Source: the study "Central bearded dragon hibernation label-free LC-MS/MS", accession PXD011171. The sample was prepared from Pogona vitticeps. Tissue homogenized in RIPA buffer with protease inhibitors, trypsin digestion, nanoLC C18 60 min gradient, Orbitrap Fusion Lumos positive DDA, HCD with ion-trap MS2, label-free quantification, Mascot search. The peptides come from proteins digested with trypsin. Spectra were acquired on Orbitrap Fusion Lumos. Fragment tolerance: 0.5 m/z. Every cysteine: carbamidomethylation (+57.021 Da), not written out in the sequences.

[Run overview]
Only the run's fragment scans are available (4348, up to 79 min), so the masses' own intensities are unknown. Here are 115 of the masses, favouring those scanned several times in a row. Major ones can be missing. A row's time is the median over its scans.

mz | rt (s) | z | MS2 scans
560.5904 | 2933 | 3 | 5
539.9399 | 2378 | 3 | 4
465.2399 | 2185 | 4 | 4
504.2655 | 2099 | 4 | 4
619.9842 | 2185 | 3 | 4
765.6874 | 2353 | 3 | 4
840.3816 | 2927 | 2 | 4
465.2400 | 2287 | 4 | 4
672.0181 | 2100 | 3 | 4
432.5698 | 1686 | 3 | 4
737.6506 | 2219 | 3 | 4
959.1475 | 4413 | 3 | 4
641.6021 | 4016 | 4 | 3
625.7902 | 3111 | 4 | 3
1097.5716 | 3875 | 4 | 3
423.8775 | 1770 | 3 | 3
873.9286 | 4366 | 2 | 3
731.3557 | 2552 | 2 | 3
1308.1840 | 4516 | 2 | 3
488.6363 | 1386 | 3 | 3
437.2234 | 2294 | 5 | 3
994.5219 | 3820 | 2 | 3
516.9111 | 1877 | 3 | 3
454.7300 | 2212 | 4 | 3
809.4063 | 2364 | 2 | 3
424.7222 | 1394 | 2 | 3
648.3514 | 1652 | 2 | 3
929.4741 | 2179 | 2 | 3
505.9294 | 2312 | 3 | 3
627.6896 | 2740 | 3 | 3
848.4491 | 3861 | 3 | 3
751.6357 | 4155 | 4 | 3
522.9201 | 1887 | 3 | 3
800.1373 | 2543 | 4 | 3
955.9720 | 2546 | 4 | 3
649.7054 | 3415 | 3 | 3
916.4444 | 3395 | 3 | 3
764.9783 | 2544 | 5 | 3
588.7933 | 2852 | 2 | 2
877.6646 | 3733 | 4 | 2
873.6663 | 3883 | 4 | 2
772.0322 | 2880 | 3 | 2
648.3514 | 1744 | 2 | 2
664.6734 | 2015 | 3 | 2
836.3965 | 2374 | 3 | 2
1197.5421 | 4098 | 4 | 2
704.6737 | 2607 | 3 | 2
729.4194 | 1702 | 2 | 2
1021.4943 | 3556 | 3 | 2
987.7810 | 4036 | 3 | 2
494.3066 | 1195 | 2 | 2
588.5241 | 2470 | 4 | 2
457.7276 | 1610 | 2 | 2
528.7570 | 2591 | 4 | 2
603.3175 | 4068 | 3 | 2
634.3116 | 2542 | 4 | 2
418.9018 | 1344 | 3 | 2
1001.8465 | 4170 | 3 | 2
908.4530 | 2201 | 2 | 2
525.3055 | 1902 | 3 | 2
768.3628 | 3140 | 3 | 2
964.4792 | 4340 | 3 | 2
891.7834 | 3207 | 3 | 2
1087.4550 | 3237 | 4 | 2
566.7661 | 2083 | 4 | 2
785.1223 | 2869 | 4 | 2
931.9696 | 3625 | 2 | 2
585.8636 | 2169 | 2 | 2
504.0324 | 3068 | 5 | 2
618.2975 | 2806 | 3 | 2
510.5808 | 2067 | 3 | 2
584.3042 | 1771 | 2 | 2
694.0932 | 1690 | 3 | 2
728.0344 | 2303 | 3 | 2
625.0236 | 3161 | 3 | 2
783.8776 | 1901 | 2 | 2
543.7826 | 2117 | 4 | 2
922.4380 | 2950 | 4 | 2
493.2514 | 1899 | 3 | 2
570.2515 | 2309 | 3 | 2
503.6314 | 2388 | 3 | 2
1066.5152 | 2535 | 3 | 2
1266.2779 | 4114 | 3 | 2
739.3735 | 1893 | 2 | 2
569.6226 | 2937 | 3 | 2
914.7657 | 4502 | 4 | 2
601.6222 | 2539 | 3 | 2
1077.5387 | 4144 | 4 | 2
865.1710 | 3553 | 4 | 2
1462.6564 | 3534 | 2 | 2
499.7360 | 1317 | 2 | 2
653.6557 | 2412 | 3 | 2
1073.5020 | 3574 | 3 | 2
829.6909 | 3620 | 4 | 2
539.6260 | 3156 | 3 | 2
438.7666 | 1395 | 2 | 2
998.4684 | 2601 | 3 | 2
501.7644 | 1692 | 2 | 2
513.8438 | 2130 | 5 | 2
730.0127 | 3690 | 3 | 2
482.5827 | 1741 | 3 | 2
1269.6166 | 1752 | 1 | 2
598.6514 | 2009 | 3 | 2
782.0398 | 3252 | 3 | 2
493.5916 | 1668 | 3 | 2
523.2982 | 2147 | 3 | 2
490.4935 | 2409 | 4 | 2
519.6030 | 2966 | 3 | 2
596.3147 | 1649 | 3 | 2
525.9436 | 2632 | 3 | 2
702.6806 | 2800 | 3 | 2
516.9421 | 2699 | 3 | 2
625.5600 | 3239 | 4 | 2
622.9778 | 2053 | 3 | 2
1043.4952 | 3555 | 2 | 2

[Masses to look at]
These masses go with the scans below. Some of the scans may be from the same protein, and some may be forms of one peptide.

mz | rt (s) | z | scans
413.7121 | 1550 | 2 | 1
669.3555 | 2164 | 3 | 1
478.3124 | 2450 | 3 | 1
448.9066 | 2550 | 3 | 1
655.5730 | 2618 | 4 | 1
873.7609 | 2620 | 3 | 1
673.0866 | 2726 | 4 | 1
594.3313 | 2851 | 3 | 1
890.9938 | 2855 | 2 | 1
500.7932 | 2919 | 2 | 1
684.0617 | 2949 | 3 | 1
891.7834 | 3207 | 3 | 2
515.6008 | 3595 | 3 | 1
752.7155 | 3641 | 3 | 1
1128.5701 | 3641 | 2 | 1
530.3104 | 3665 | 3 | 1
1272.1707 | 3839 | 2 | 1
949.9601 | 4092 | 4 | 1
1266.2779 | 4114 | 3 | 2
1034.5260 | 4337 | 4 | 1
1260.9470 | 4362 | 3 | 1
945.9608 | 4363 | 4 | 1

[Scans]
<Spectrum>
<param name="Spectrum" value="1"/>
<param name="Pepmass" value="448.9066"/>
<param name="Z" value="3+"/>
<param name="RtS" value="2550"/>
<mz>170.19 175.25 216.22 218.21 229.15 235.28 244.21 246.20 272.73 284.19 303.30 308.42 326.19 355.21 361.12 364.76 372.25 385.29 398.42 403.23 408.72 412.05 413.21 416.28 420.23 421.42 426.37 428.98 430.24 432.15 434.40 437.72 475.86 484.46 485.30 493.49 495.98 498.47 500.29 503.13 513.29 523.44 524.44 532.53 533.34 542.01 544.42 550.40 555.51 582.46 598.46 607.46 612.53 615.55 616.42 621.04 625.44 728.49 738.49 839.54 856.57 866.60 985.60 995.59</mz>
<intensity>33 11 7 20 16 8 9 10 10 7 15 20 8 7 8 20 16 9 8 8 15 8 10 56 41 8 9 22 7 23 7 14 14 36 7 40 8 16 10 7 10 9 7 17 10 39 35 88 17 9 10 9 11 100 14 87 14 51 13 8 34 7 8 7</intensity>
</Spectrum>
Annotation: 175.25 = y(1); 218.21 = a(2); 229.15 = b(2)-NH3; 246.20 = b(2); 272.73 = y(4)^2+; 303.30 = y(2); 308.42 = y(5)^2+; 364.76 = y(6)^2+; 416.28 = y(3); 428.98 = y(7)^2+; 484.46 = y(8)-H2O^2+; 493.49 = y(8)^2+; 544.42 = y(4); 550.40 = y(9)^2+; 615.55 = y(5); 616.42 = y(5) isotope; 728.49 = y(6); 839.54 = y(7)-NH3; 856.57 = y(7); 985.60 = y(8)
What it could be:
  NMNEQIAKLQR - high
Protein: ATP synthase-coupling factor 6, mitochondrial (ATP5PF, A0A6J0T9P9)

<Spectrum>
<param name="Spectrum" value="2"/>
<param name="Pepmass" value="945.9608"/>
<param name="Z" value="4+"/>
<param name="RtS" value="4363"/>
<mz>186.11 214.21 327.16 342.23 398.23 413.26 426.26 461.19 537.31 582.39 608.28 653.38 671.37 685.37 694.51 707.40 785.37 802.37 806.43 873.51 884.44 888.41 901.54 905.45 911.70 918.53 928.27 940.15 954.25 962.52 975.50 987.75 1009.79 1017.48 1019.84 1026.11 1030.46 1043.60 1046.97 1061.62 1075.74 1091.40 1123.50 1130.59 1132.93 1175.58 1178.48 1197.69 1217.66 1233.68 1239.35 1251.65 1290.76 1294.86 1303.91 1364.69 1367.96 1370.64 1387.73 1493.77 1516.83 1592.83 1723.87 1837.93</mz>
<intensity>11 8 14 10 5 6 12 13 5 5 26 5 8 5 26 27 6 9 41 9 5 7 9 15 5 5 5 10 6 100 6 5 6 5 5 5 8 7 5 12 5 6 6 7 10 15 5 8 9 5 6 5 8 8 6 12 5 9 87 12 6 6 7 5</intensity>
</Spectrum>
Annotation: 186.11 = a(2); 214.21 = b(2); 342.23 = b(3); 413.26 = b(4); 461.19 = y(4); 608.28 = y(5); 653.38 = b(6)-H2O; 671.37 = b(6); 694.51 = y(13)^2+; 707.40 = y(6); 785.37 = b(7)-NH3; 802.37 = b(7); 806.43 = y(7); 873.51 = a(8); 884.44 = b(8)-NH3; 888.41 = y(8)-NH3; 901.54 = b(8); 905.45 = y(8); 962.52 = y(9); 1030.46 = b(9); 1043.60 = y(10)-H2O; 1061.62 = y(10); 1130.59 = y(21)^2+; 1132.93 = b(21)^2+; 1175.58 = y(11); 1197.69 = b(22)^2+; 1290.76 = y(12); 1303.91 = b(24)^2+; 1370.64 = y(13)-NH3; 1387.73 = y(13); 1493.77 = a(14); 1516.83 = y(14); 1837.93 = b(17)
What it could be:
  NVQAEEMVEFSSGLKGMSLNLEPDNVGVVVFGNDR - high
Protein: ATP synthase subunit alpha (ATP5F1A, A0ABM5FUJ3)

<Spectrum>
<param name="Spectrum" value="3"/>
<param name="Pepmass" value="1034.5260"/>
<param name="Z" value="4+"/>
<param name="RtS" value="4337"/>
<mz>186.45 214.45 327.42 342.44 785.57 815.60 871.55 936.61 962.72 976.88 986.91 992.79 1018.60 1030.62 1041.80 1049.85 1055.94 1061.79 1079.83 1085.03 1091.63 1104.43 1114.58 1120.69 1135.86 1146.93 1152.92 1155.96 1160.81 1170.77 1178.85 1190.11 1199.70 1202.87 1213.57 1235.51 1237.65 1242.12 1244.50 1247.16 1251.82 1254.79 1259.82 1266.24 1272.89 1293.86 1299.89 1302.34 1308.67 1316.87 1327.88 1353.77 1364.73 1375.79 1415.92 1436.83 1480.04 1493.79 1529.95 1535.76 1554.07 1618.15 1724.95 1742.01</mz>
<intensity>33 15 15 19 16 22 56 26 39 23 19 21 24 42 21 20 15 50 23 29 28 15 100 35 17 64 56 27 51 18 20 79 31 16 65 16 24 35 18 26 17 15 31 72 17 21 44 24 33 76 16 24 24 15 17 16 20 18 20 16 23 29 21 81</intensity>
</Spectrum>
Against scan 2, this peptide measures about 354.26 Da heavier. Recurring here: scan 2's b(2) and b(3). Shifted by that mass: that scan's y(4) to 815.60 (y(7) here), y(5) to 962.72 (y(8) here), y(6) to 1061.79 (y(9) here), y(7) to 1160.81 (y(10) here), y(8) to 1259.82 (y(11) here).
Annotation: 186.45 = a(2); 214.45 = b(2); 342.44 = b(3); 785.57 = b(7)-NH3; 815.60 = y(7); 871.55 = y(16)^2+; 962.72 = y(8); 992.79 = y(18)^2+; 1049.85 = y(19)^2+; 1061.79 = y(9); 1155.96 = y(32)^3+; 1160.81 = y(10); 1242.12 = y(34)^3+; 1259.82 = y(11); 1316.87 = y(12); 1364.73 = y(25)^2+; 1415.92 = y(13); 1480.04 = y(28)^2+; 1493.79 = a(14); 1529.95 = y(14); 1618.15 = y(30)^2+; 1742.01 = y(16)
What it could be:
  NVQAEEMVEFSSGLKGMSLNLEPDNVGVVVFGNDRLIK - high
Protein: ATP synthase subunit alpha (ATP5F1A, A0ABM5FUJ3)

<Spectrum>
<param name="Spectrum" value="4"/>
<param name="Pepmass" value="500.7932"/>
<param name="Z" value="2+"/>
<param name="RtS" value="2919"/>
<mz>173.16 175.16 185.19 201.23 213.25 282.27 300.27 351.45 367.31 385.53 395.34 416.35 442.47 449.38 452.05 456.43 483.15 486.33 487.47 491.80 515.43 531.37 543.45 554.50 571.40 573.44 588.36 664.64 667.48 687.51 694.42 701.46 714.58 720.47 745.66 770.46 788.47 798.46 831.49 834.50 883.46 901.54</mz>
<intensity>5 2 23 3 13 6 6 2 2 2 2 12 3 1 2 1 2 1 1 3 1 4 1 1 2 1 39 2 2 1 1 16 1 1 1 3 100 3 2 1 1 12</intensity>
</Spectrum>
Annotation: 185.19 = a(2); 213.25 = b(2); 282.27 = b(3)-H2O; 300.27 = b(3); 416.35 = y(4); 491.80 = parent-H2O^2+; 531.37 = y(5); 588.36 = y(6); 701.46 = y(7); 770.46 = y(8)-H2O; 788.47 = y(8); 798.46 = a(9); 901.54 = y(9)
What it could be:
  VLSIGDGIAR - high
Protein: ATP synthase subunit alpha (ATP5F1A, A0ABM5FUJ3)

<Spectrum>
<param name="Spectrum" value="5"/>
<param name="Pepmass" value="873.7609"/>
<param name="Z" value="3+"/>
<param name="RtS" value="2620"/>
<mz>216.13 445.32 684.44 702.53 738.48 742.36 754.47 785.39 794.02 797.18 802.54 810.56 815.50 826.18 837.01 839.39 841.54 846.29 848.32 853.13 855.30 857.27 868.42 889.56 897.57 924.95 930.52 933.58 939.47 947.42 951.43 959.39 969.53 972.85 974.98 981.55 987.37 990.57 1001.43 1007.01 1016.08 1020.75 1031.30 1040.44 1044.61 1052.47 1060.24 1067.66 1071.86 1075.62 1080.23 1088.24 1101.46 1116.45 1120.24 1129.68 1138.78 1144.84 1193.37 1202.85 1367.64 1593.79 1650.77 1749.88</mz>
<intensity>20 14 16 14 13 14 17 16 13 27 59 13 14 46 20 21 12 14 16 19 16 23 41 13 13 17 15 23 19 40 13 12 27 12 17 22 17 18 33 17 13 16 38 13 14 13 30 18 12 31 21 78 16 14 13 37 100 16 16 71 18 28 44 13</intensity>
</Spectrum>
Annotation: 216.13 = b(2); 445.32 = b(4); 684.44 = y(6)-H2O or y(11)^2+; 702.53 = y(6); 738.48 = b(8)-NH3; 802.54 = y(22)^3+; 815.50 = y(7)-H2O; 826.18 = y(14)^2+; 837.01 = b(16)^2+; 930.52 = y(8)-NH3; 947.42 = y(8); 951.43 = b(10)-H2O or b(18)-NH3^2+; 959.39 = b(18)^2+; 969.53 = b(10); 1031.30 = y(18)^2+; 1075.62 = y(9); 1088.24 = y(20)^2+; 1129.68 = y(21)-H2O^2+; 1138.78 = y(21)^2+; 1202.85 = y(22)^2+; 1367.64 = y(11); 1593.79 = y(13); 1650.77 = y(14); 1749.88 = y(15)
What it could be:
  SQKTGGPVDVGPEYEKNMNEQIAK - high
Protein: ATP synthase-coupling factor 6, mitochondrial (ATP5PF, A0A6J0T9P9)

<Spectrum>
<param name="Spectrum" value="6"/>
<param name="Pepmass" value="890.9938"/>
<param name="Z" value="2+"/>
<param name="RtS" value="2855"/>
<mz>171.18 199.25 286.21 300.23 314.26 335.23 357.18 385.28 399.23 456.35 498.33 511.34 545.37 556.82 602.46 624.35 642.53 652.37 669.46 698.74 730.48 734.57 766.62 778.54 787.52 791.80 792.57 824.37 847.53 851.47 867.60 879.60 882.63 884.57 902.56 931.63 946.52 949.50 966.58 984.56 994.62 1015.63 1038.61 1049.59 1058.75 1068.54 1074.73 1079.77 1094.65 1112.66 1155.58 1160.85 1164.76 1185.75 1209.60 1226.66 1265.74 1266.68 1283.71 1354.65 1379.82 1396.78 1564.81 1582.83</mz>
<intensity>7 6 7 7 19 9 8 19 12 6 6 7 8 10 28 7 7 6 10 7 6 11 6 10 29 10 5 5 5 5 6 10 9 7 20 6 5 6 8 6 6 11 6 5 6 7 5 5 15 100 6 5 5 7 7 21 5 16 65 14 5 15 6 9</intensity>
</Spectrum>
Annotation: 171.18 = a(2); 199.25 = b(2); 286.21 = a(3); 314.26 = b(3); 335.23 = y(3); 357.18 = a(4); 385.28 = b(4); 498.33 = b(5); 545.37 = y(5); 556.82 = y(11)^2+; 602.46 = y(6); 642.53 = y(13)^2+; 652.37 = b(7)-NH3; 669.46 = b(7); 730.48 = y(7); 734.57 = y(15)^2+; 787.52 = y(8); 791.80 = y(16)^2+; 851.47 = a(9); 879.60 = b(9); 884.57 = y(9)-H2O; 902.56 = y(9); 966.58 = a(10); 994.62 = b(10); 1015.63 = y(10); 1094.65 = y(11)-H2O; 1112.66 = y(11); 1209.60 = y(12)-NH3; 1226.66 = y(12); 1265.74 = y(13)-H2O; 1266.68 = y(13)-NH3; 1283.71 = y(13); 1379.82 = y(14)-NH3; 1396.78 = y(14); 1564.81 = y(16)-H2O; 1582.83 = y(16)
What it could be:
  VVDALGNPIDGKGPITSK - high
Protein: ATP synthase subunit alpha (ATP5F1A, A0ABM5FUJ3)

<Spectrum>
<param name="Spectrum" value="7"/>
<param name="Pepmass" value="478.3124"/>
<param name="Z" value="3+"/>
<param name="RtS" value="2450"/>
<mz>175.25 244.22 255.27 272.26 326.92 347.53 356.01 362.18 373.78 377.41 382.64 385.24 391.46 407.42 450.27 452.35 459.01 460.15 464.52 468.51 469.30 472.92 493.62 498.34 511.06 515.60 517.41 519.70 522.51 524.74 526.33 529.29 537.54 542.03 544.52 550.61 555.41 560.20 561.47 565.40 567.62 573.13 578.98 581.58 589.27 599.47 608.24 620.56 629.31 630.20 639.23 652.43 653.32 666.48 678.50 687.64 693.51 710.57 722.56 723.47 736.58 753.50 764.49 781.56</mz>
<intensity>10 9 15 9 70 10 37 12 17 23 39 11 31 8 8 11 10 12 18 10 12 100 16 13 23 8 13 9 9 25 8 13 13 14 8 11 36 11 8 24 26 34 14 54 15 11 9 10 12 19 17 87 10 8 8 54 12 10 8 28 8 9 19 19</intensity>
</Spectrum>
Annotation: none
What it could be: unknown

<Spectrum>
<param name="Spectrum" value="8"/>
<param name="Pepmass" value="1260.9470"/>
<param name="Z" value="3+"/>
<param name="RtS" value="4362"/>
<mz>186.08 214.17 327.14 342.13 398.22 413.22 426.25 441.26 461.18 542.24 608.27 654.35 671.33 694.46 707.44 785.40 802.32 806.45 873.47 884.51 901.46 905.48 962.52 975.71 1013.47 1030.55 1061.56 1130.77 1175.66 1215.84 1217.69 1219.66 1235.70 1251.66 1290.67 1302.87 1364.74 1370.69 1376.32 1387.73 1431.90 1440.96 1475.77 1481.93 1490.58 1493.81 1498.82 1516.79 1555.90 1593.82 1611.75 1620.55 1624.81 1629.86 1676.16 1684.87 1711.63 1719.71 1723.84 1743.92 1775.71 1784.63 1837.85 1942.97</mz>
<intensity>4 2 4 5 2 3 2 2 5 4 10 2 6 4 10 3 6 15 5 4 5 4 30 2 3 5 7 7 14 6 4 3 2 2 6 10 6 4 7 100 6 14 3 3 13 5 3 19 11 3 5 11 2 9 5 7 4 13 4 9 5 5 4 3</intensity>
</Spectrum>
The same neutral mass as scan 2, at another charge and at about the same time. Recurring here: that scan's y(9), y(10), y(11), y(12), y(13), y(13)^2+, y(14) and y(21)^2+.
Annotation: 186.08 = a(2); 214.17 = b(2); 342.13 = b(3); 413.22 = b(4); 461.18 = y(4); 542.24 = b(5); 608.27 = y(5); 654.35 = b(6)-NH3; 671.33 = b(6); 694.46 = y(13)^2+; 707.44 = y(6); 785.40 = b(7)-NH3; 802.32 = b(7); 806.45 = y(7); 873.47 = a(8); 884.51 = b(8)-NH3; 901.46 = b(8); 905.48 = y(8); 962.52 = y(9); 1013.47 = b(9)-NH3; 1030.55 = b(9); 1061.56 = y(10); 1130.77 = y(21)^2+; 1175.66 = y(11); 1215.84 = y(23)^2+; 1290.67 = y(12); 1302.87 = y(25)^2+; 1370.69 = y(13)-NH3; 1376.32 = y(26)^2+; 1387.73 = y(13); 1431.90 = y(27)-H2O^2+; 1440.96 = y(27)^2+; 1490.58 = y(28)^2+; 1498.82 = y(14)-H2O; 1516.79 = y(14); 1555.90 = y(29)^2+; 1620.55 = y(30)^2+; 1629.86 = y(15); 1684.87 = y(31)^2+; 1743.92 = y(16); 1784.63 = y(33)^2+; 1837.85 = b(17)
What it could be:
  NVQAEEMVEFSSGLKGMSLNLEPDNVGVVVFGNDR - high
Protein: ATP synthase subunit alpha (ATP5F1A, A0ABM5FUJ3)

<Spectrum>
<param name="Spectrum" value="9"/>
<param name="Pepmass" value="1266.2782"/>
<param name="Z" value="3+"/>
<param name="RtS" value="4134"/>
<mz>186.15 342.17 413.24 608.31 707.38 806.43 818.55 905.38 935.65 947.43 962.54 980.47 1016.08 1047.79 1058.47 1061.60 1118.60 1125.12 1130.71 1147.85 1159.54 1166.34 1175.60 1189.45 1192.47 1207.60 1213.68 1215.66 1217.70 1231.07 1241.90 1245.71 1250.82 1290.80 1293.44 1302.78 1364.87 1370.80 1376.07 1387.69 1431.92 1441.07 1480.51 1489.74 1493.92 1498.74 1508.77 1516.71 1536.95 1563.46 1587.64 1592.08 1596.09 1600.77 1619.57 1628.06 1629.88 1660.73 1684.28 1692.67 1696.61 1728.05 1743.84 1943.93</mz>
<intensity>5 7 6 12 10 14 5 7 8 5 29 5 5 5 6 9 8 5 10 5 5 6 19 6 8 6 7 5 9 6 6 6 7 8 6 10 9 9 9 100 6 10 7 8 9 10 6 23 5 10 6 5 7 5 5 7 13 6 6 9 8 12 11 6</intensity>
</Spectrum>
Relative to scan 8, this peptide measures about 15.99 Da heavier. The peaks in common include scan 8's y(13), y(14), y(15), y(16), y(21)^2+, y(23)^2+, y(26)^2+ and y(27)^2+. Shifted by that mass, divided by the ion's charge: that scan's b(7) to 818.55, y(31)^2+ to 1692.67.
Annotation: 186.15 = a(2); 342.17 = b(3); 413.24 = b(4); 608.31 = y(5); 707.38 = y(6); 806.43 = y(7); 818.55 = b(7); 905.38 = y(8); 962.54 = y(9); 1061.60 = y(10); 1130.71 = y(21)^2+; 1175.60 = y(11); 1215.66 = y(23)^2+; 1290.80 = y(12); 1302.78 = y(25)^2+ or b(24)-H2O^2+; 1376.07 = y(26)^2+; 1387.69 = y(13); 1431.92 = y(27)-H2O^2+; 1441.07 = y(27)^2+; 1498.74 = y(14)-H2O; 1516.71 = y(14); 1536.95 = b(29)-H2O^2+; 1629.88 = y(15); 1692.67 = y(31)^2+; 1743.84 = y(16); 1943.93 = y(18)
What it could be:
  NVQAEEM(+15.99)VEFSSGLKGMSLNLEPDNVGVVVFGNDR - high
Protein: ATP synthase subunit alpha (ATP5F1A, A0ABM5FUJ3)

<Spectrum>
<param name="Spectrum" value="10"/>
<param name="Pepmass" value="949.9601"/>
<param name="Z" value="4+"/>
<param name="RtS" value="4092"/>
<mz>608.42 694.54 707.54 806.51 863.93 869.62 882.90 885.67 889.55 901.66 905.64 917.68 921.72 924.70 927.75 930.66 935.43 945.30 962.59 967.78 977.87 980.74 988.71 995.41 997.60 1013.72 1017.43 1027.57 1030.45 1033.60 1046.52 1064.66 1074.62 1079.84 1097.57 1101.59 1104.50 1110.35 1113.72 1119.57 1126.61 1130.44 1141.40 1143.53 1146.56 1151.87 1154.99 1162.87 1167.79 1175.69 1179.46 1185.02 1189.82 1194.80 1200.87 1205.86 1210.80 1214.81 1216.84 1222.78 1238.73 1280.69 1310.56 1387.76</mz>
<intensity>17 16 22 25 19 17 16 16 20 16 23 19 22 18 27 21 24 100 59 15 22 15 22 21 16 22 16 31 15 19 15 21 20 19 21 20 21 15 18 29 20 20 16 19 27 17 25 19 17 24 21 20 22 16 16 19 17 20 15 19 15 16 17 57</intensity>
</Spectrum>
Annotation: 608.42 = y(5); 694.54 = y(13)^2+; 707.54 = y(6); 806.51 = y(7); 905.64 = y(8); 927.75 = b(17)^2+; 945.30 = parent-H2O^4+; 962.59 = y(9); 1027.57 = b(19)^2+; 1030.45 = b(9); 1074.62 = y(20)^2+; 1141.40 = b(21)^2+; 1175.69 = y(11); 1205.86 = b(22)^2+; 1387.76 = y(13)
What it could be:
  NVQAEEMVEFSSGLKGM(+15.99)SLNLEPDNVGVVVFGNDR - low
  NVQAEEM(+15.99)VEFSSGLKGMSLNLEPDNVGVVVFGNDR - low
Protein: ATP synthase subunit alpha (ATP5F1A, A0ABM5FUJ3)

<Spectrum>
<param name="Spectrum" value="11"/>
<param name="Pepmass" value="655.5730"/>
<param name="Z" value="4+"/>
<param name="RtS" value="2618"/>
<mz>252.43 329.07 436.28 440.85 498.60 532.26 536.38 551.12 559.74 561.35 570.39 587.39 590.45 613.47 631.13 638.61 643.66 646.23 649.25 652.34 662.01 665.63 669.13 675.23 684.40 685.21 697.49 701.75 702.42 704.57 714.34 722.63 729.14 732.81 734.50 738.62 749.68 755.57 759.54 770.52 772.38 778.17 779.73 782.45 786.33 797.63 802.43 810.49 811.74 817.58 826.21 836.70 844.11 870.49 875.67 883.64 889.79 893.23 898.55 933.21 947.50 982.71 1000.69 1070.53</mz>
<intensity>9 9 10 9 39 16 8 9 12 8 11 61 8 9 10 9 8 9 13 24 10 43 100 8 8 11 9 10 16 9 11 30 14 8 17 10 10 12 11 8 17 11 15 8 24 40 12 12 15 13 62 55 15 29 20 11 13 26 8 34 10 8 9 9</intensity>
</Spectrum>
The same neutral mass as scan 5, at another charge and at about the same time. The peaks in common include scan 5's b(16)^2+, y(6), y(8) and y(14)^2+.
Annotation: 570.39 = y(5)-H2O; 702.42 = y(6); 755.57 = b(8); 797.63 = y(13)^2+; 826.21 = y(14)^2+; 836.70 = b(16)^2+; 870.49 = b(9); 875.67 = y(15)^2+; 933.21 = y(16)^2+; 947.50 = y(8); 982.71 = y(17)^2+
What it could be:
  SQKTGGPVDVGPEYEKNMNEQIAK - high
Protein: ATP synthase-coupling factor 6, mitochondrial (ATP5PF, A0A6J0T9P9)

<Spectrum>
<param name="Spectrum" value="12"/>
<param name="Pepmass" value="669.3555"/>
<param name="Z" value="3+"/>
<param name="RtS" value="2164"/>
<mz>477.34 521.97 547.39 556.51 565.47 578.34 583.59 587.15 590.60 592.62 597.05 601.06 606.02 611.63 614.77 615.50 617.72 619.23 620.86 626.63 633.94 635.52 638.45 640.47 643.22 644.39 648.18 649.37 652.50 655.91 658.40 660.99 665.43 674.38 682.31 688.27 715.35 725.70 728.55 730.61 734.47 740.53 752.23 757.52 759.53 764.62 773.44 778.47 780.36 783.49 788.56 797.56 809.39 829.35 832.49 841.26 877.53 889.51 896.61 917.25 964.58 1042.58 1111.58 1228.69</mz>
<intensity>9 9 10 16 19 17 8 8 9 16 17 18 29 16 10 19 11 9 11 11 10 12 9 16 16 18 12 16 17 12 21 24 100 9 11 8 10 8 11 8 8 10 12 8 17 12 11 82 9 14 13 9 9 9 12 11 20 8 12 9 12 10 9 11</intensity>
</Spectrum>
Annotation: 477.34 = y(4); 521.97 = b(10)^2+; 565.47 = b(11)^2+; 578.34 = y(5); 590.60 = y(11)^2+; 633.94 = y(12)^2+; 665.43 = y(6); 682.31 = y(13)^2+; 740.53 = b(7); 778.47 = y(7); 877.53 = y(8); 964.58 = y(9); 1042.58 = b(10); 1111.58 = b(11)-H2O; 1228.69 = b(12)
What it could be:
  KKSTPTPSTNSVLSTSTNR - high
Protein: non-specific serine/threonine protein kinase (MARK2, A0ABM5F477)

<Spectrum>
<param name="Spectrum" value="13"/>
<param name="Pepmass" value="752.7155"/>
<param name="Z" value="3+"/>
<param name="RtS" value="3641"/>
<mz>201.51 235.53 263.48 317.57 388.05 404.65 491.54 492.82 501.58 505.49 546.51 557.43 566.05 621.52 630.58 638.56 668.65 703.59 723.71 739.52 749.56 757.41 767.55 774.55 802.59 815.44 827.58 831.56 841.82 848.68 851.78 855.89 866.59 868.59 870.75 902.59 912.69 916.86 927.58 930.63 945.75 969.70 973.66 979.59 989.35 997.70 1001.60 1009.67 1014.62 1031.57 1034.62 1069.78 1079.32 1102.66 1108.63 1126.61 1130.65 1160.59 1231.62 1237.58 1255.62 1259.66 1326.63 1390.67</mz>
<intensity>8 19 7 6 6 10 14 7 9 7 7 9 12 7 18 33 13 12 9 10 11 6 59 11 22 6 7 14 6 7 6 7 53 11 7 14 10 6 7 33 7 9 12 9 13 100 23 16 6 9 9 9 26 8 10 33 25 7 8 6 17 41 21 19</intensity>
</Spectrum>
Annotation: 263.48 = b(2); 317.57 = y(3); 491.54 = y(5); 501.58 = b(9)^2+; 566.05 = b(10)^2+; 630.58 = b(11)^2+; 638.56 = y(6); 703.59 = b(6); 749.56 = y(7)-H2O; 767.55 = y(7); 774.55 = a(7); 802.59 = b(7); 848.68 = y(8)-H2O; 866.59 = y(8); 902.59 = a(8); 912.69 = y(16)^2+ or b(8)-H2O; 930.63 = b(8); 973.66 = a(9); 979.59 = y(9)-H2O; 997.70 = y(9) or y(18)^2+; 1001.60 = b(9); 1079.32 = y(19)^2+; 1108.63 = y(10)-H2O; 1126.61 = y(10); 1130.65 = b(10); 1237.58 = y(11)-H2O; 1255.62 = y(11); 1259.66 = b(11); 1326.63 = y(12); 1390.67 = b(12)
What it could be:
  VYGLRNVQAEEMVEFSSGLK - high
Protein: ATP synthase subunit alpha (ATP5F1A, A0ABM5FUJ3)

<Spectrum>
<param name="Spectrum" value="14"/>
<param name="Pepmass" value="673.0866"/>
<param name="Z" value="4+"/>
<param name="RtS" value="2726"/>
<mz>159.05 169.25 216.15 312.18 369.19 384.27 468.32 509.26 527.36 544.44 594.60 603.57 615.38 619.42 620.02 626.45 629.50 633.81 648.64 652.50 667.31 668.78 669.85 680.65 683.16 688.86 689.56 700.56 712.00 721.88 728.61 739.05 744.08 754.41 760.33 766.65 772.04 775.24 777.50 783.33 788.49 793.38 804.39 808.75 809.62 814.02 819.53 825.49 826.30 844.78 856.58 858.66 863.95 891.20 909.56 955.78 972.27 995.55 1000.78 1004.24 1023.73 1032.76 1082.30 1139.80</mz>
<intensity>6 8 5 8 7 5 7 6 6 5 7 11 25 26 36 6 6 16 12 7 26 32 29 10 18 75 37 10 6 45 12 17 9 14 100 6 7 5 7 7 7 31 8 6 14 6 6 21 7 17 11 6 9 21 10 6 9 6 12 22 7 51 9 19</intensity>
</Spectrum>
Compared with scan 1, the neutral mass is about 1344.62 Da heavier. The peaks in common include scan 1's y(4), y(5), y(6) and y(7).
Annotation: 159.05 = b(2); 216.15 = b(3); 509.26 = b(6)-H2O; 544.44 = y(4); 615.38 = y(5); 626.45 = b(7); 668.78 = parent-H2O^4+; 688.86 = y(17)^3+; 721.88 = y(18)^3+; 728.61 = y(6); 760.33 = y(19)^3+; 793.38 = y(20)^3+; 809.62 = y(13)^2+; 825.49 = y(21)^3+; 844.78 = y(22)^3+ or b(16)-NH3^2+; 856.58 = y(7); 891.20 = y(14)^2+; 909.56 = b(10); 955.78 = y(15)^2+; 1004.24 = y(16)^2+; 1032.76 = y(17)^2+; 1082.30 = y(18)^2+; 1139.80 = y(19)^2+
What it could be:
  TGGPVDVGPEYEKNM(+15.99)NEQIAKLQR - high
Protein: ATP synthase-coupling factor 6, mitochondrial (ATP5PF, A0A6J0T9P9)

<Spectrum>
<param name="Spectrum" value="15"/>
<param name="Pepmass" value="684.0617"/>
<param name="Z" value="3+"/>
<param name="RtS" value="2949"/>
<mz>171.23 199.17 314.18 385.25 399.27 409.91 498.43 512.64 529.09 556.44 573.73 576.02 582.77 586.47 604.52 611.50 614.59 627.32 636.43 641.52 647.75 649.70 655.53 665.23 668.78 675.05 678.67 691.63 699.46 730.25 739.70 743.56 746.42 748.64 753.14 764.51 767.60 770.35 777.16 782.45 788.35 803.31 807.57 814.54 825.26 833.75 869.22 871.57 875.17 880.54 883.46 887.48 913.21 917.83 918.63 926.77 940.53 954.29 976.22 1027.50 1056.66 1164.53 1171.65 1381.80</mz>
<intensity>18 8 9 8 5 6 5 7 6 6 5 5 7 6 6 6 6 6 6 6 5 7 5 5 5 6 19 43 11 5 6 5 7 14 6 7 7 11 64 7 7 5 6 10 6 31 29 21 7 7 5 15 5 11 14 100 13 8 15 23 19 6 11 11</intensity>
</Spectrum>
Compared with scan 6, this peptide measures about 269.19 Da heavier. The peaks in common include that scan's b(2), b(3) and b(4). Shifted by that mass: that scan's y(3) to 604.52 (y(5) here), y(5) to 814.54 (y(7) here), y(6) to 871.57 (y(8) here), y(8) to 1056.66 (y(10) here), y(9) to 1171.65 (y(11) here).
Annotation: 171.23 = a(2); 199.17 = b(2); 314.18 = b(3); 385.25 = b(4); 399.27 = y(3)-NH3; 529.09 = y(10)^2+; 604.52 = y(5); 691.63 = y(13)^2+; 699.46 = y(6)-H2O; 748.64 = y(14)^2+; 777.16 = y(15)^2+; 814.54 = y(7); 833.75 = y(16)^2+; 869.22 = y(17)^2+; 871.57 = y(8); 926.77 = y(18)^2+; 976.22 = y(19)^2+; 1056.66 = y(10); 1171.65 = y(11); 1381.80 = y(13)
What it could be:
  VVDALGNPIDGKGPITSKLR - high
Protein: ATP synthase subunit alpha (ATP5F1A, A0ABM5FUJ3)

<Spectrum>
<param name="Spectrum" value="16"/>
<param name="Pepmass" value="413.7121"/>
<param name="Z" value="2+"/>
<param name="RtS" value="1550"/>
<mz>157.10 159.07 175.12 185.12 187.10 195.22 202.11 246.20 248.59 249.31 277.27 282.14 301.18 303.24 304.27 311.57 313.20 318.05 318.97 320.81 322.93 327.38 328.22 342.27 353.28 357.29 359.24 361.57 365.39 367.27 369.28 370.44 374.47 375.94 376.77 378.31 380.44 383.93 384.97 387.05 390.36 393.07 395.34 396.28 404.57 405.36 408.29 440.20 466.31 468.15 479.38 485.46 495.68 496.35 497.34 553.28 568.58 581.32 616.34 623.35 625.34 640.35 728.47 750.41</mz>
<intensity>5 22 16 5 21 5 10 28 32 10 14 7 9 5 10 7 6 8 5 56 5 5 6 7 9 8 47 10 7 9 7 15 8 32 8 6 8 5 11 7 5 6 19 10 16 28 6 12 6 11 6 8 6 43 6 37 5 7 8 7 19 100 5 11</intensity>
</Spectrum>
Annotation: none
What it could be: unidentified

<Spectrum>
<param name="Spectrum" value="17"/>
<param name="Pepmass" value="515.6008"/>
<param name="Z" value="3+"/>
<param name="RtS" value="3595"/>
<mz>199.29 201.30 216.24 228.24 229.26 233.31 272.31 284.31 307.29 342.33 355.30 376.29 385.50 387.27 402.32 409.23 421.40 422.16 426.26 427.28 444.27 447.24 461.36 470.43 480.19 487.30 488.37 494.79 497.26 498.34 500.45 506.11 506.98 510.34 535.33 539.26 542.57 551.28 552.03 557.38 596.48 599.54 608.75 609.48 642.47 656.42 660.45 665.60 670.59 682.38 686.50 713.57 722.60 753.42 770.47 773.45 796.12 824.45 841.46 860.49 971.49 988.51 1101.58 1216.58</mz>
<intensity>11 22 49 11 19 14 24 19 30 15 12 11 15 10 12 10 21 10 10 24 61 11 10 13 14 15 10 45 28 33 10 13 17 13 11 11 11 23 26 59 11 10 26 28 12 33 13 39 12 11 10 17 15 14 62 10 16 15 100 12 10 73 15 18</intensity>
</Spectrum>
Annotation: 216.24 = b(2); 307.29 = y(2); 421.40 = y(7)^2+; 426.26 = b(4)-H2O or y(3)-H2O; 427.28 = b(4)-NH3 or y(3)-NH3; 444.27 = y(3) or b(4); 494.79 = y(8)^2+ or b(9)^2+; 539.26 = b(5)-H2O or y(4)-H2O; 551.28 = y(9)^2+ or b(10)^2+; 557.38 = y(4) or b(5); 608.75 = y(10)^2+; 656.42 = y(5); 665.60 = y(11)^2+; 722.60 = y(12)^2+; 753.42 = y(6)-NH3; 770.47 = y(6); 824.45 = y(7)-NH3; 841.46 = y(7); 988.51 = y(8) or b(9); 1101.58 = y(9) or b(10); 1216.58 = y(10)
What it could be:
  TNLDLFANVIHCK - high
Protein: Isocitrate dehydrogenase [NAD] subunit, mitochondrial (IDH3G, A0ABM5FQ46)

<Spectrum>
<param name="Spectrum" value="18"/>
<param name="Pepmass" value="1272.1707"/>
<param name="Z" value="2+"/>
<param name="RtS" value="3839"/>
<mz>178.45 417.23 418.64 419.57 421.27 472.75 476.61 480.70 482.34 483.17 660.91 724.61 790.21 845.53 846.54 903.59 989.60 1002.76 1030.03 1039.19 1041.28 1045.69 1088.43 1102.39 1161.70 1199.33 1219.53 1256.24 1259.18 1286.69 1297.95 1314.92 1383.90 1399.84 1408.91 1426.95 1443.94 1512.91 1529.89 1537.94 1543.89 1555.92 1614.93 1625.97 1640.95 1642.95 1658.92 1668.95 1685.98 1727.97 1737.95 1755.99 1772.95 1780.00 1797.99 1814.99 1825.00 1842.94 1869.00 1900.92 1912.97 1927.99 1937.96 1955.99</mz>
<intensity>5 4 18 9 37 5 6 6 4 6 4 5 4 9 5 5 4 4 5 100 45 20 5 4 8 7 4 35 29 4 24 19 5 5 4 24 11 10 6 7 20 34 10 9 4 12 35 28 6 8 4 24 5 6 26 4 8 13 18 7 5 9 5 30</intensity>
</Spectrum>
Annotation: 1314.92 = y(13); 1426.95 = y(14)-NH3; 1443.94 = y(14); 1543.89 = b(15); 1555.92 = y(15)-NH3; 1614.93 = a(16); 1625.97 = b(16)-NH3; 1642.95 = b(16); 1668.95 = y(16)-NH3; 1685.98 = y(16); 1727.97 = a(17); 1737.95 = b(17)-H2O; 1755.99 = b(17); 1797.99 = y(17)-NH3; 1825.00 = b(18)-H2O; 1842.94 = b(18); 1869.00 = y(18)-NH3; 1955.99 = b(19)
What it could be:
  ILGADTSAELEETGRVLSIGDGIAR - fairly high
Protein: ATP synthase subunit alpha (ATP5F1A, A0ABM5FUJ3)

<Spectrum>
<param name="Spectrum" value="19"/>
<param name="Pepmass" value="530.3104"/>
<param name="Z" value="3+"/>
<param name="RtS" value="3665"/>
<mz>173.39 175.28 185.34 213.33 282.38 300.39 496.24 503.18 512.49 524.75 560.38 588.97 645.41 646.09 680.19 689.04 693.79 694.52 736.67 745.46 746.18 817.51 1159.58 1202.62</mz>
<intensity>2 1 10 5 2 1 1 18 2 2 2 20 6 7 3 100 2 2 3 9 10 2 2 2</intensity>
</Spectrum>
Annotation: 173.39 = y(3)^2+; 175.28 = y(1); 185.34 = a(2); 213.33 = b(2); 300.39 = b(3); 503.18 = y(9)^2+; 588.97 = y(11)^2+; 645.41 = y(12)^2+; 680.19 = y(13)-H2O^2+; 689.04 = y(13)^2+; 736.67 = y(14)-H2O^2+; 745.46 = y(14)^2+ or y(6)-H2O
What it could be:
  VLSIGDGIARVYGLR - high
Protein: ATP synthase subunit alpha (ATP5F1A, A0ABM5FUJ3)

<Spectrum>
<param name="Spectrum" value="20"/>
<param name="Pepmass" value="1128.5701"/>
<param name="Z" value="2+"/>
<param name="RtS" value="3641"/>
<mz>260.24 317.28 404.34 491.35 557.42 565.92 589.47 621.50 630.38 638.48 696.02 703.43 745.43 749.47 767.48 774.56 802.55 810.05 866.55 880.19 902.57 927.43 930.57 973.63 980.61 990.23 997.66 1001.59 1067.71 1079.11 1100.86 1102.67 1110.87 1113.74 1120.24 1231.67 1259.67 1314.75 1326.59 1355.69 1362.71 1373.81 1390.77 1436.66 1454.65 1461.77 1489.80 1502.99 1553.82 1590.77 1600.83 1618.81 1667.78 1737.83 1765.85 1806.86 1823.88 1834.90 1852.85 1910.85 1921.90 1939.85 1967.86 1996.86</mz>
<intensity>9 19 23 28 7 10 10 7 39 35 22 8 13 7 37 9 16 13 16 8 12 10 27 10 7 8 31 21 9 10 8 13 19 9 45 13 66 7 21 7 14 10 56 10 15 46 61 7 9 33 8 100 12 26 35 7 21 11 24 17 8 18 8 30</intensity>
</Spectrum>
Same neutral mass as scan 13, at another charge and at about the same time. Shared peaks include scan 13's b(12), y(3), y(5), y(6), y(7), y(8), y(12) and y(19)^2+.
Annotation: 260.24 = y(2); 317.28 = y(3); 404.34 = y(4); 491.35 = y(5); 565.92 = b(10)^2+; 589.47 = b(5); 630.38 = b(11)^2+; 638.48 = y(6); 696.02 = b(12)^2+; 703.43 = b(6); 745.43 = b(13)^2+; 749.47 = y(7)-H2O; 767.48 = y(7); 774.56 = a(7); 802.55 = b(7); 810.05 = b(14)^2+; 866.55 = y(8); 902.57 = a(8); 930.57 = b(8); 973.63 = a(9); 980.61 = y(9)-NH3; 990.23 = b(18)-H2O^2+; 997.66 = y(9) or y(18)^2+; 1001.59 = b(9); 1079.11 = y(19)^2+; 1102.67 = a(10); 1113.74 = b(10)-NH3; 1231.67 = a(11); 1259.67 = b(11); 1326.59 = y(12); 1362.71 = a(12); 1373.81 = b(12)-NH3; 1390.77 = b(12); 1436.66 = y(13)-H2O; 1454.65 = y(13); 1489.80 = b(13); 1553.82 = y(14); 1600.83 = b(14)-H2O; 1618.81 = b(14); 1667.78 = y(15); 1737.83 = a(15); 1765.85 = b(15); 1806.86 = y(16)-NH3; 1823.88 = y(16); 1834.90 = b(16)-H2O; 1852.85 = b(16); 1921.90 = b(17)-H2O; 1939.85 = b(17); 1996.86 = b(18)
What it could be:
  VYGLRNVQAEEMVEFSSGLK - high
Protein: ATP synthase subunit alpha (ATP5F1A, A0ABM5FUJ3)

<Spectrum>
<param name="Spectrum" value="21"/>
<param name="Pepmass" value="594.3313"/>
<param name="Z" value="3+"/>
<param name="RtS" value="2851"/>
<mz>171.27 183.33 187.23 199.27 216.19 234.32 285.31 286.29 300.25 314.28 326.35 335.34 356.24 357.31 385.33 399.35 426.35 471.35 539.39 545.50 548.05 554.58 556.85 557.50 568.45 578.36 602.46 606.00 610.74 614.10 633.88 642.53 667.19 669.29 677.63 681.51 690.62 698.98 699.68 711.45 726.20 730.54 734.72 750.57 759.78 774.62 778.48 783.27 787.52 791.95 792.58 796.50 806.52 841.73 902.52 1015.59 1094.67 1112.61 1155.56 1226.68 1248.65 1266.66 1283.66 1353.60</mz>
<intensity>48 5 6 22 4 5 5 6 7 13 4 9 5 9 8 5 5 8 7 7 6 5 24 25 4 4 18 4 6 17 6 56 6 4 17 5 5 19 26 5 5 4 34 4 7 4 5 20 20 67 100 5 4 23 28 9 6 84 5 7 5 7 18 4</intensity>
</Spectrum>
Same neutral mass as scan 6, in a different charge state and at about the same time. The peaks in common include that scan's y(10), y(11), y(11)^2+, y(12), y(13), y(13)^2+, y(15)^2+ and y(16)^2+.
Annotation: 171.27 = a(2); 199.27 = b(2); 216.19 = y(2)-H2O; 234.32 = y(2); 286.29 = a(3); 314.28 = b(3); 335.34 = y(3); 357.31 = a(4); 385.33 = b(4); 545.50 = y(5); 556.85 = y(11)^2+; 602.46 = y(6); 614.10 = y(12)^2+; 642.53 = y(13)^2+; 669.29 = b(7); 698.98 = y(14)^2+; 730.54 = y(7); 734.72 = y(15)^2+; 774.62 = b(16)^2+; 783.27 = y(16)-H2O^2+; 787.52 = y(8); 791.95 = y(16)^2+; 841.73 = y(17)^2+; 902.52 = y(9); 1015.59 = y(10); 1094.67 = y(11)-H2O; 1112.61 = y(11); 1226.68 = y(12); 1283.66 = y(13)
What it could be:
  VVDALGNPIDGKGPITSK - high
Protein: ATP synthase subunit alpha (ATP5F1A, A0ABM5FUJ3)

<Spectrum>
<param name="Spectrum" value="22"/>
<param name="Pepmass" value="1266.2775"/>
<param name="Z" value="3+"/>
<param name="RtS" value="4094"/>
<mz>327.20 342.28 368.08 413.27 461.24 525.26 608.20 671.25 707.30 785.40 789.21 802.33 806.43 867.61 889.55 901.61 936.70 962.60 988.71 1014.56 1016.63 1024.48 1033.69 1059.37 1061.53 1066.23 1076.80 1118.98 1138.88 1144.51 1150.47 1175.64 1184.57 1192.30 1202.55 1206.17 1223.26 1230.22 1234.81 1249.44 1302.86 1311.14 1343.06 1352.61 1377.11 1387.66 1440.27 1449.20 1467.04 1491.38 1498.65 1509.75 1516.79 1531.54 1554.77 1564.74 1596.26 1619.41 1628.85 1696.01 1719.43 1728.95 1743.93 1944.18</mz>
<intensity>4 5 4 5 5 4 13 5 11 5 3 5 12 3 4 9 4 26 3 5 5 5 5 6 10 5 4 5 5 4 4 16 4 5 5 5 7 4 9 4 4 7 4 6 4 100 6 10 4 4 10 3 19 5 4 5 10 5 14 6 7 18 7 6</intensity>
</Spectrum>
The same precursor as scan 9. A modification may sit on another residue here, which would move the fragments between the two sites. The peaks in common include that scan's y(7), y(9), y(10), y(11), y(13), y(14), y(16) and y(18).
Annotation: 342.28 = b(3); 413.27 = b(4); 461.24 = y(4); 525.26 = b(5)-NH3; 608.20 = y(5); 671.25 = b(6); 707.30 = y(6); 785.40 = b(7)-NH3; 802.33 = b(7); 806.43 = y(7); 901.61 = b(8); 962.60 = y(9); 1061.53 = y(10); 1138.88 = y(21)^2+; 1175.64 = y(11); 1387.66 = y(13); 1449.20 = y(27)^2+; 1498.65 = y(28)^2+ or y(14)-H2O; 1516.79 = y(14); 1554.77 = y(29)-H2O^2+; 1619.41 = y(30)-H2O^2+; 1719.43 = y(32)-H2O^2+; 1743.93 = y(16); 1944.18 = y(18)
What it could be:
  NVQAEEMVEFSSGLKGM(+15.99)SLNLEPDNVGVVVFGNDR - high
Protein: ATP synthase subunit alpha (ATP5F1A, A0ABM5FUJ3)

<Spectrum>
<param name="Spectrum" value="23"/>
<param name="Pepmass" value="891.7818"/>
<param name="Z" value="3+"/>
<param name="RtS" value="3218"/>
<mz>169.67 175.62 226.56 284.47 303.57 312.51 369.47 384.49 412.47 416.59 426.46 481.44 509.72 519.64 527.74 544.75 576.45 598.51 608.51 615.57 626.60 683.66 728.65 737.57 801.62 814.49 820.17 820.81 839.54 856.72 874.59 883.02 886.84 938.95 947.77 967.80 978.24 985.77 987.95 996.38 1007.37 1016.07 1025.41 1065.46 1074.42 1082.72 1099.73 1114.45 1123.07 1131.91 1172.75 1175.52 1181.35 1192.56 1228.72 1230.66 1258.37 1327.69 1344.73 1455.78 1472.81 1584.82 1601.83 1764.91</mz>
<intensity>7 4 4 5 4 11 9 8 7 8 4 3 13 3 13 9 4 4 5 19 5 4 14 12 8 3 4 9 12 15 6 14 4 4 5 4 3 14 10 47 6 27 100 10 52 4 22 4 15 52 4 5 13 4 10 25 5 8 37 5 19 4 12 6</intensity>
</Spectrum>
Compared with scan 14, the neutral mass is about 15.99 Da lighter. The peaks in common include scan 14's y(4), y(5), y(6) and y(7). Shifted by that mass, divided by the ion's charge: scan 14's y(13)^2+ to 801.62, y(14)^2+ to 883.02, y(15)^2+ to 947.77, y(16)^2+ to 996.38, y(18)^2+ to 1074.42.
Annotation: 412.47 = b(5); 416.59 = y(3); 544.75 = y(4); 608.51 = b(7)-H2O; 615.57 = y(5); 728.65 = y(6); 801.62 = y(13)^2+; 839.54 = y(22)^3+ or y(7)-NH3; 856.72 = y(7); 883.02 = y(14)^2+; 947.77 = y(15)^2+; 967.80 = y(8)-H2O; 985.77 = y(8); 996.38 = y(16)^2+; 1065.46 = b(20)^2+ or y(18)-H2O^2+; 1074.42 = y(18)^2+; 1082.72 = y(9)-NH3; 1099.73 = y(9); 1131.91 = y(19)^2+; 1181.35 = y(20)^2+; 1230.66 = y(10); 1258.37 = y(22)^2+; 1327.69 = y(11)-NH3; 1344.73 = y(11); 1472.81 = y(12); 1601.83 = y(13); 1764.91 = y(14)
What it could be:
  TGGPVDVGPEYEKNMNEQIAKLQR - high
Protein: ATP synthase-coupling factor 6, mitochondrial (ATP5PF, A0A6J0T9P9)

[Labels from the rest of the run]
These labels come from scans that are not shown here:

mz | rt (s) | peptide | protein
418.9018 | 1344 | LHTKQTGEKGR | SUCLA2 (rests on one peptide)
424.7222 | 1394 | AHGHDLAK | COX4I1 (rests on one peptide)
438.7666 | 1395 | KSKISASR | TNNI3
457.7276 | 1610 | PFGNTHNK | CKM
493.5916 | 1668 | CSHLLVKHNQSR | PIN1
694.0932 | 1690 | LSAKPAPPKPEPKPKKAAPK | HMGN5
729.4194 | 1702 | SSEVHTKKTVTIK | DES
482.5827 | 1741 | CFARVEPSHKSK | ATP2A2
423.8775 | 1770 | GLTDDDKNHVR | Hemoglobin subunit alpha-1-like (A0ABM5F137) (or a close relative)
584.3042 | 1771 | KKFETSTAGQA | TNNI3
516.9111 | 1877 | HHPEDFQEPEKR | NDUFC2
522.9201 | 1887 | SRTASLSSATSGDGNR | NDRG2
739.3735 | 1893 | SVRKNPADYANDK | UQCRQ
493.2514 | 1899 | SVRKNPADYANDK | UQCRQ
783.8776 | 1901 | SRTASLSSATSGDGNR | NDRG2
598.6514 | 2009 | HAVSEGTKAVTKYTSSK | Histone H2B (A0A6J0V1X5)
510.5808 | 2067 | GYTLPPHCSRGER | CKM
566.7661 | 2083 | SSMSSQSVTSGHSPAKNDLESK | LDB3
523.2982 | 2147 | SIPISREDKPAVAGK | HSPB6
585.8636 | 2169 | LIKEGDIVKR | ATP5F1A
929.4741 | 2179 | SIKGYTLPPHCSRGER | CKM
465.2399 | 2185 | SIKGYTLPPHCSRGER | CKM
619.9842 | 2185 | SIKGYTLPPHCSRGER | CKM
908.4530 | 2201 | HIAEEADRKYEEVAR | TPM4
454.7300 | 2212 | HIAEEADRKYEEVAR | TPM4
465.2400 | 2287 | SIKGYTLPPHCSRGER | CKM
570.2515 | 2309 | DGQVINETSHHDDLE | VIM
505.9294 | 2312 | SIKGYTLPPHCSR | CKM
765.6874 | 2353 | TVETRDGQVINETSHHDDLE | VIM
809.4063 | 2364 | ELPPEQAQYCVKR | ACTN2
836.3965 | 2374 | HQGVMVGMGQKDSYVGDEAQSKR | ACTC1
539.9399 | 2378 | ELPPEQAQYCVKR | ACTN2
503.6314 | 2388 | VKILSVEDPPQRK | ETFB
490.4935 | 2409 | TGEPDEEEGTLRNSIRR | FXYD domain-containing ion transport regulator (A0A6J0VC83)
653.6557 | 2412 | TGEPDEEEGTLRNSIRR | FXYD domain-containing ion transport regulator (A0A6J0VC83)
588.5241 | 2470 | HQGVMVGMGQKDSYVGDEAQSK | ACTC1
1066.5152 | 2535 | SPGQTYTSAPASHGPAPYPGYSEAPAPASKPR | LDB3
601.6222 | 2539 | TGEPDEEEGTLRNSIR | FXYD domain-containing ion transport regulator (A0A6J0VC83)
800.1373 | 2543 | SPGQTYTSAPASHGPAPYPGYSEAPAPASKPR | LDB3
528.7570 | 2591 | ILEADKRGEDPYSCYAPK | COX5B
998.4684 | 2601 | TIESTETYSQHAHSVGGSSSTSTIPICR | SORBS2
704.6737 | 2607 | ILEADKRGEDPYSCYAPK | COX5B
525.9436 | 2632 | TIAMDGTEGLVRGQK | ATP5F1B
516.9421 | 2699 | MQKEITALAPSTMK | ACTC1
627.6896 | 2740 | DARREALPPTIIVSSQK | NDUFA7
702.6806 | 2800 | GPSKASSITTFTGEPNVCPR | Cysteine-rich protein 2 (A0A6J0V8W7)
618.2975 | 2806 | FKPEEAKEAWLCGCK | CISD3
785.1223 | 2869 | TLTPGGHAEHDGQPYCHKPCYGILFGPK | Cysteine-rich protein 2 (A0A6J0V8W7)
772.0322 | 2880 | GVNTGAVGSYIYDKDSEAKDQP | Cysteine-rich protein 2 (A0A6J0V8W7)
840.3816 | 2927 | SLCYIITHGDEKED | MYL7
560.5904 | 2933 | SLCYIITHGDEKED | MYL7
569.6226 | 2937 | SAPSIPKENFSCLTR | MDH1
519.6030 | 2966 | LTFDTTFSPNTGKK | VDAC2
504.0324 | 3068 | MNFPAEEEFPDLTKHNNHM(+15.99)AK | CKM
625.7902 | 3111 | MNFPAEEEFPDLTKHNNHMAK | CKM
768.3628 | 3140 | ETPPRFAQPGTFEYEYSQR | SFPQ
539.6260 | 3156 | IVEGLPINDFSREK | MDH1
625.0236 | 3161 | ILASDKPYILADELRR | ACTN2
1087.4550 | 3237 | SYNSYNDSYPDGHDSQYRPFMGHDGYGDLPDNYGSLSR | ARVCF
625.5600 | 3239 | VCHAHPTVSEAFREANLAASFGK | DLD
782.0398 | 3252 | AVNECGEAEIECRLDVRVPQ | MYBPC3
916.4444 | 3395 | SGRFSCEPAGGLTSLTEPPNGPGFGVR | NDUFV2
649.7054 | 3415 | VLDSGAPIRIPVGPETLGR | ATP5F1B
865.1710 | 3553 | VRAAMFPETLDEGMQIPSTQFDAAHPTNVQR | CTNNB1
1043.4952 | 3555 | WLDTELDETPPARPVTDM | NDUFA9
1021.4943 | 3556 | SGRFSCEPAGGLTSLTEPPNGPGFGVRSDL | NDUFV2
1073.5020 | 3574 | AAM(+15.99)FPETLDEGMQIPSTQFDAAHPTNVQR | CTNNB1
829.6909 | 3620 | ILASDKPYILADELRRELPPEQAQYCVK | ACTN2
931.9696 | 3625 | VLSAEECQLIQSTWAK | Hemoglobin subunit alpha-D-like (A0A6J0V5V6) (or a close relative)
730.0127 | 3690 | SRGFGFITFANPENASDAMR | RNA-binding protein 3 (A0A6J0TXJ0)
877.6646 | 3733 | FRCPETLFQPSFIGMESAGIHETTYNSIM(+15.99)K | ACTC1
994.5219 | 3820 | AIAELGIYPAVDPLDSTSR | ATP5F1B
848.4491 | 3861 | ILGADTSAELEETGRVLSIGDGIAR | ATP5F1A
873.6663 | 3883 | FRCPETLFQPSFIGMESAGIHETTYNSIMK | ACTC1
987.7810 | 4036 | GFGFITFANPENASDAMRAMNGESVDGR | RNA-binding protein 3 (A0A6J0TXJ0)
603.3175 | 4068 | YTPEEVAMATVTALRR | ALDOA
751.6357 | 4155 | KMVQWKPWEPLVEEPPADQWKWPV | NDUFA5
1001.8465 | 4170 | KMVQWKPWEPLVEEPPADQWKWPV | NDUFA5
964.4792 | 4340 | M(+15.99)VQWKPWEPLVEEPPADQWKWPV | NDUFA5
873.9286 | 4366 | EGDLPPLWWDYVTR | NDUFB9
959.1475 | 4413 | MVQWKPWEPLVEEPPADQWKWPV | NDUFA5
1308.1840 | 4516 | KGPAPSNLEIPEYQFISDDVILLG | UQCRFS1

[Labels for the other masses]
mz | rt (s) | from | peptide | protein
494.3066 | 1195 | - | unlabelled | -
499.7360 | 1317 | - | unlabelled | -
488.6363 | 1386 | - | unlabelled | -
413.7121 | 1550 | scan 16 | unlabelled | -
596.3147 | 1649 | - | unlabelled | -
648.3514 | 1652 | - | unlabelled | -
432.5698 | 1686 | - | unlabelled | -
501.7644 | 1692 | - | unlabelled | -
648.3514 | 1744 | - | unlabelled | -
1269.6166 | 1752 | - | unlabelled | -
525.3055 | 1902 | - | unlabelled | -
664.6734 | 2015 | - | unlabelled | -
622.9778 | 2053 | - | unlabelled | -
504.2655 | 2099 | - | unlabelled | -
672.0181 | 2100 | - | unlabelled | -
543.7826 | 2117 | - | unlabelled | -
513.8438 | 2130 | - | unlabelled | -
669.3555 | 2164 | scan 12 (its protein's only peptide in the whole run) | KKSTPTPSTNSVLSTSTNR | MARK2 (rests on one peptide)
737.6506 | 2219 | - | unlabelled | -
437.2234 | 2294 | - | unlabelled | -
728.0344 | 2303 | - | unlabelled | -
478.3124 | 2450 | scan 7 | unlabelled | -
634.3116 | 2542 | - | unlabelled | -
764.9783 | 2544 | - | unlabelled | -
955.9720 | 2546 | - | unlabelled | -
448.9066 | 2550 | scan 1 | NMNEQIAKLQR | ATP5PF
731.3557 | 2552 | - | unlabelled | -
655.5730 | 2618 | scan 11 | SQKTGGPVDVGPEYEKNMNEQIAK | ATP5PF
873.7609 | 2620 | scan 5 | SQKTGGPVDVGPEYEKNMNEQIAK | ATP5PF
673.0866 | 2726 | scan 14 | TGGPVDVGPEYEKNM(+15.99)NEQIAKLQR | ATP5PF
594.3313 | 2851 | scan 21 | VVDALGNPIDGKGPITSK | ATP5F1A
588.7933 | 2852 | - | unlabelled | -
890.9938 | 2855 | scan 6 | VVDALGNPIDGKGPITSK | ATP5F1A
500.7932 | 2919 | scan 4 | VLSIGDGIAR | ATP5F1A
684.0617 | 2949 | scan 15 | VVDALGNPIDGKGPITSKLR | ATP5F1A
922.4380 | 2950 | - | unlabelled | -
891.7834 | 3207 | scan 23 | TGGPVDVGPEYEKNMNEQIAKLQR | ATP5PF
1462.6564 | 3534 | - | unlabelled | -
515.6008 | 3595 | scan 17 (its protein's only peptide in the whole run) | TNLDLFANVIHCK | IDH3G (rests on one peptide)
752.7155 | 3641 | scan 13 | VYGLRNVQAEEMVEFSSGLK | ATP5F1A
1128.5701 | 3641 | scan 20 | VYGLRNVQAEEMVEFSSGLK | ATP5F1A
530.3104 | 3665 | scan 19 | VLSIGDGIARVYGLR | ATP5F1A
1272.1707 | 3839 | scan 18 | ILGADTSAELEETGRVLSIGDGIAR | ATP5F1A
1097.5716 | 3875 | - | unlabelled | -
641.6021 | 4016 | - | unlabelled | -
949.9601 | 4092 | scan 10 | NVQAEEMVEFSSGLKGM(+15.99)SLNLEPDNVGVVVFGNDR (site uncertain) | ATP5F1A
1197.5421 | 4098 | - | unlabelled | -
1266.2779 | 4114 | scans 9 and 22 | NVQAEEM(+15.99)VEFSSGLKGMSLNLEPDNVGVVVFGNDR | ATP5F1A
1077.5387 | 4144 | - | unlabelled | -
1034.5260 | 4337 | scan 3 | NVQAEEMVEFSSGLKGMSLNLEPDNVGVVVFGNDRLIK | ATP5F1A
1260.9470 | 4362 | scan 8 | NVQAEEMVEFSSGLKGMSLNLEPDNVGVVVFGNDR | ATP5F1A
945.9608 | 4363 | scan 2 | NVQAEEMVEFSSGLKGMSLNLEPDNVGVVVFGNDR | ATP5F1A
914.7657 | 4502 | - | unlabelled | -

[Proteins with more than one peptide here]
- Scans 1, 5, 11, 14 and 23: 3 peptides of ATP synthase-coupling factor 6, mitochondrial (ATP5PF, A0A6J0T9P9). These scans cover residues 56-82 of its 107 residues.
- Scans 2, 3, 4, 6, 8, 9, 10, 13, 15, 18, 19, 20, 21 and 22: 8 peptides of ATP synthase subunit alpha (ATP5F1A, A0ABM5FUJ3). These scans cover residues 59-126 and 150-169 of its 553 residues.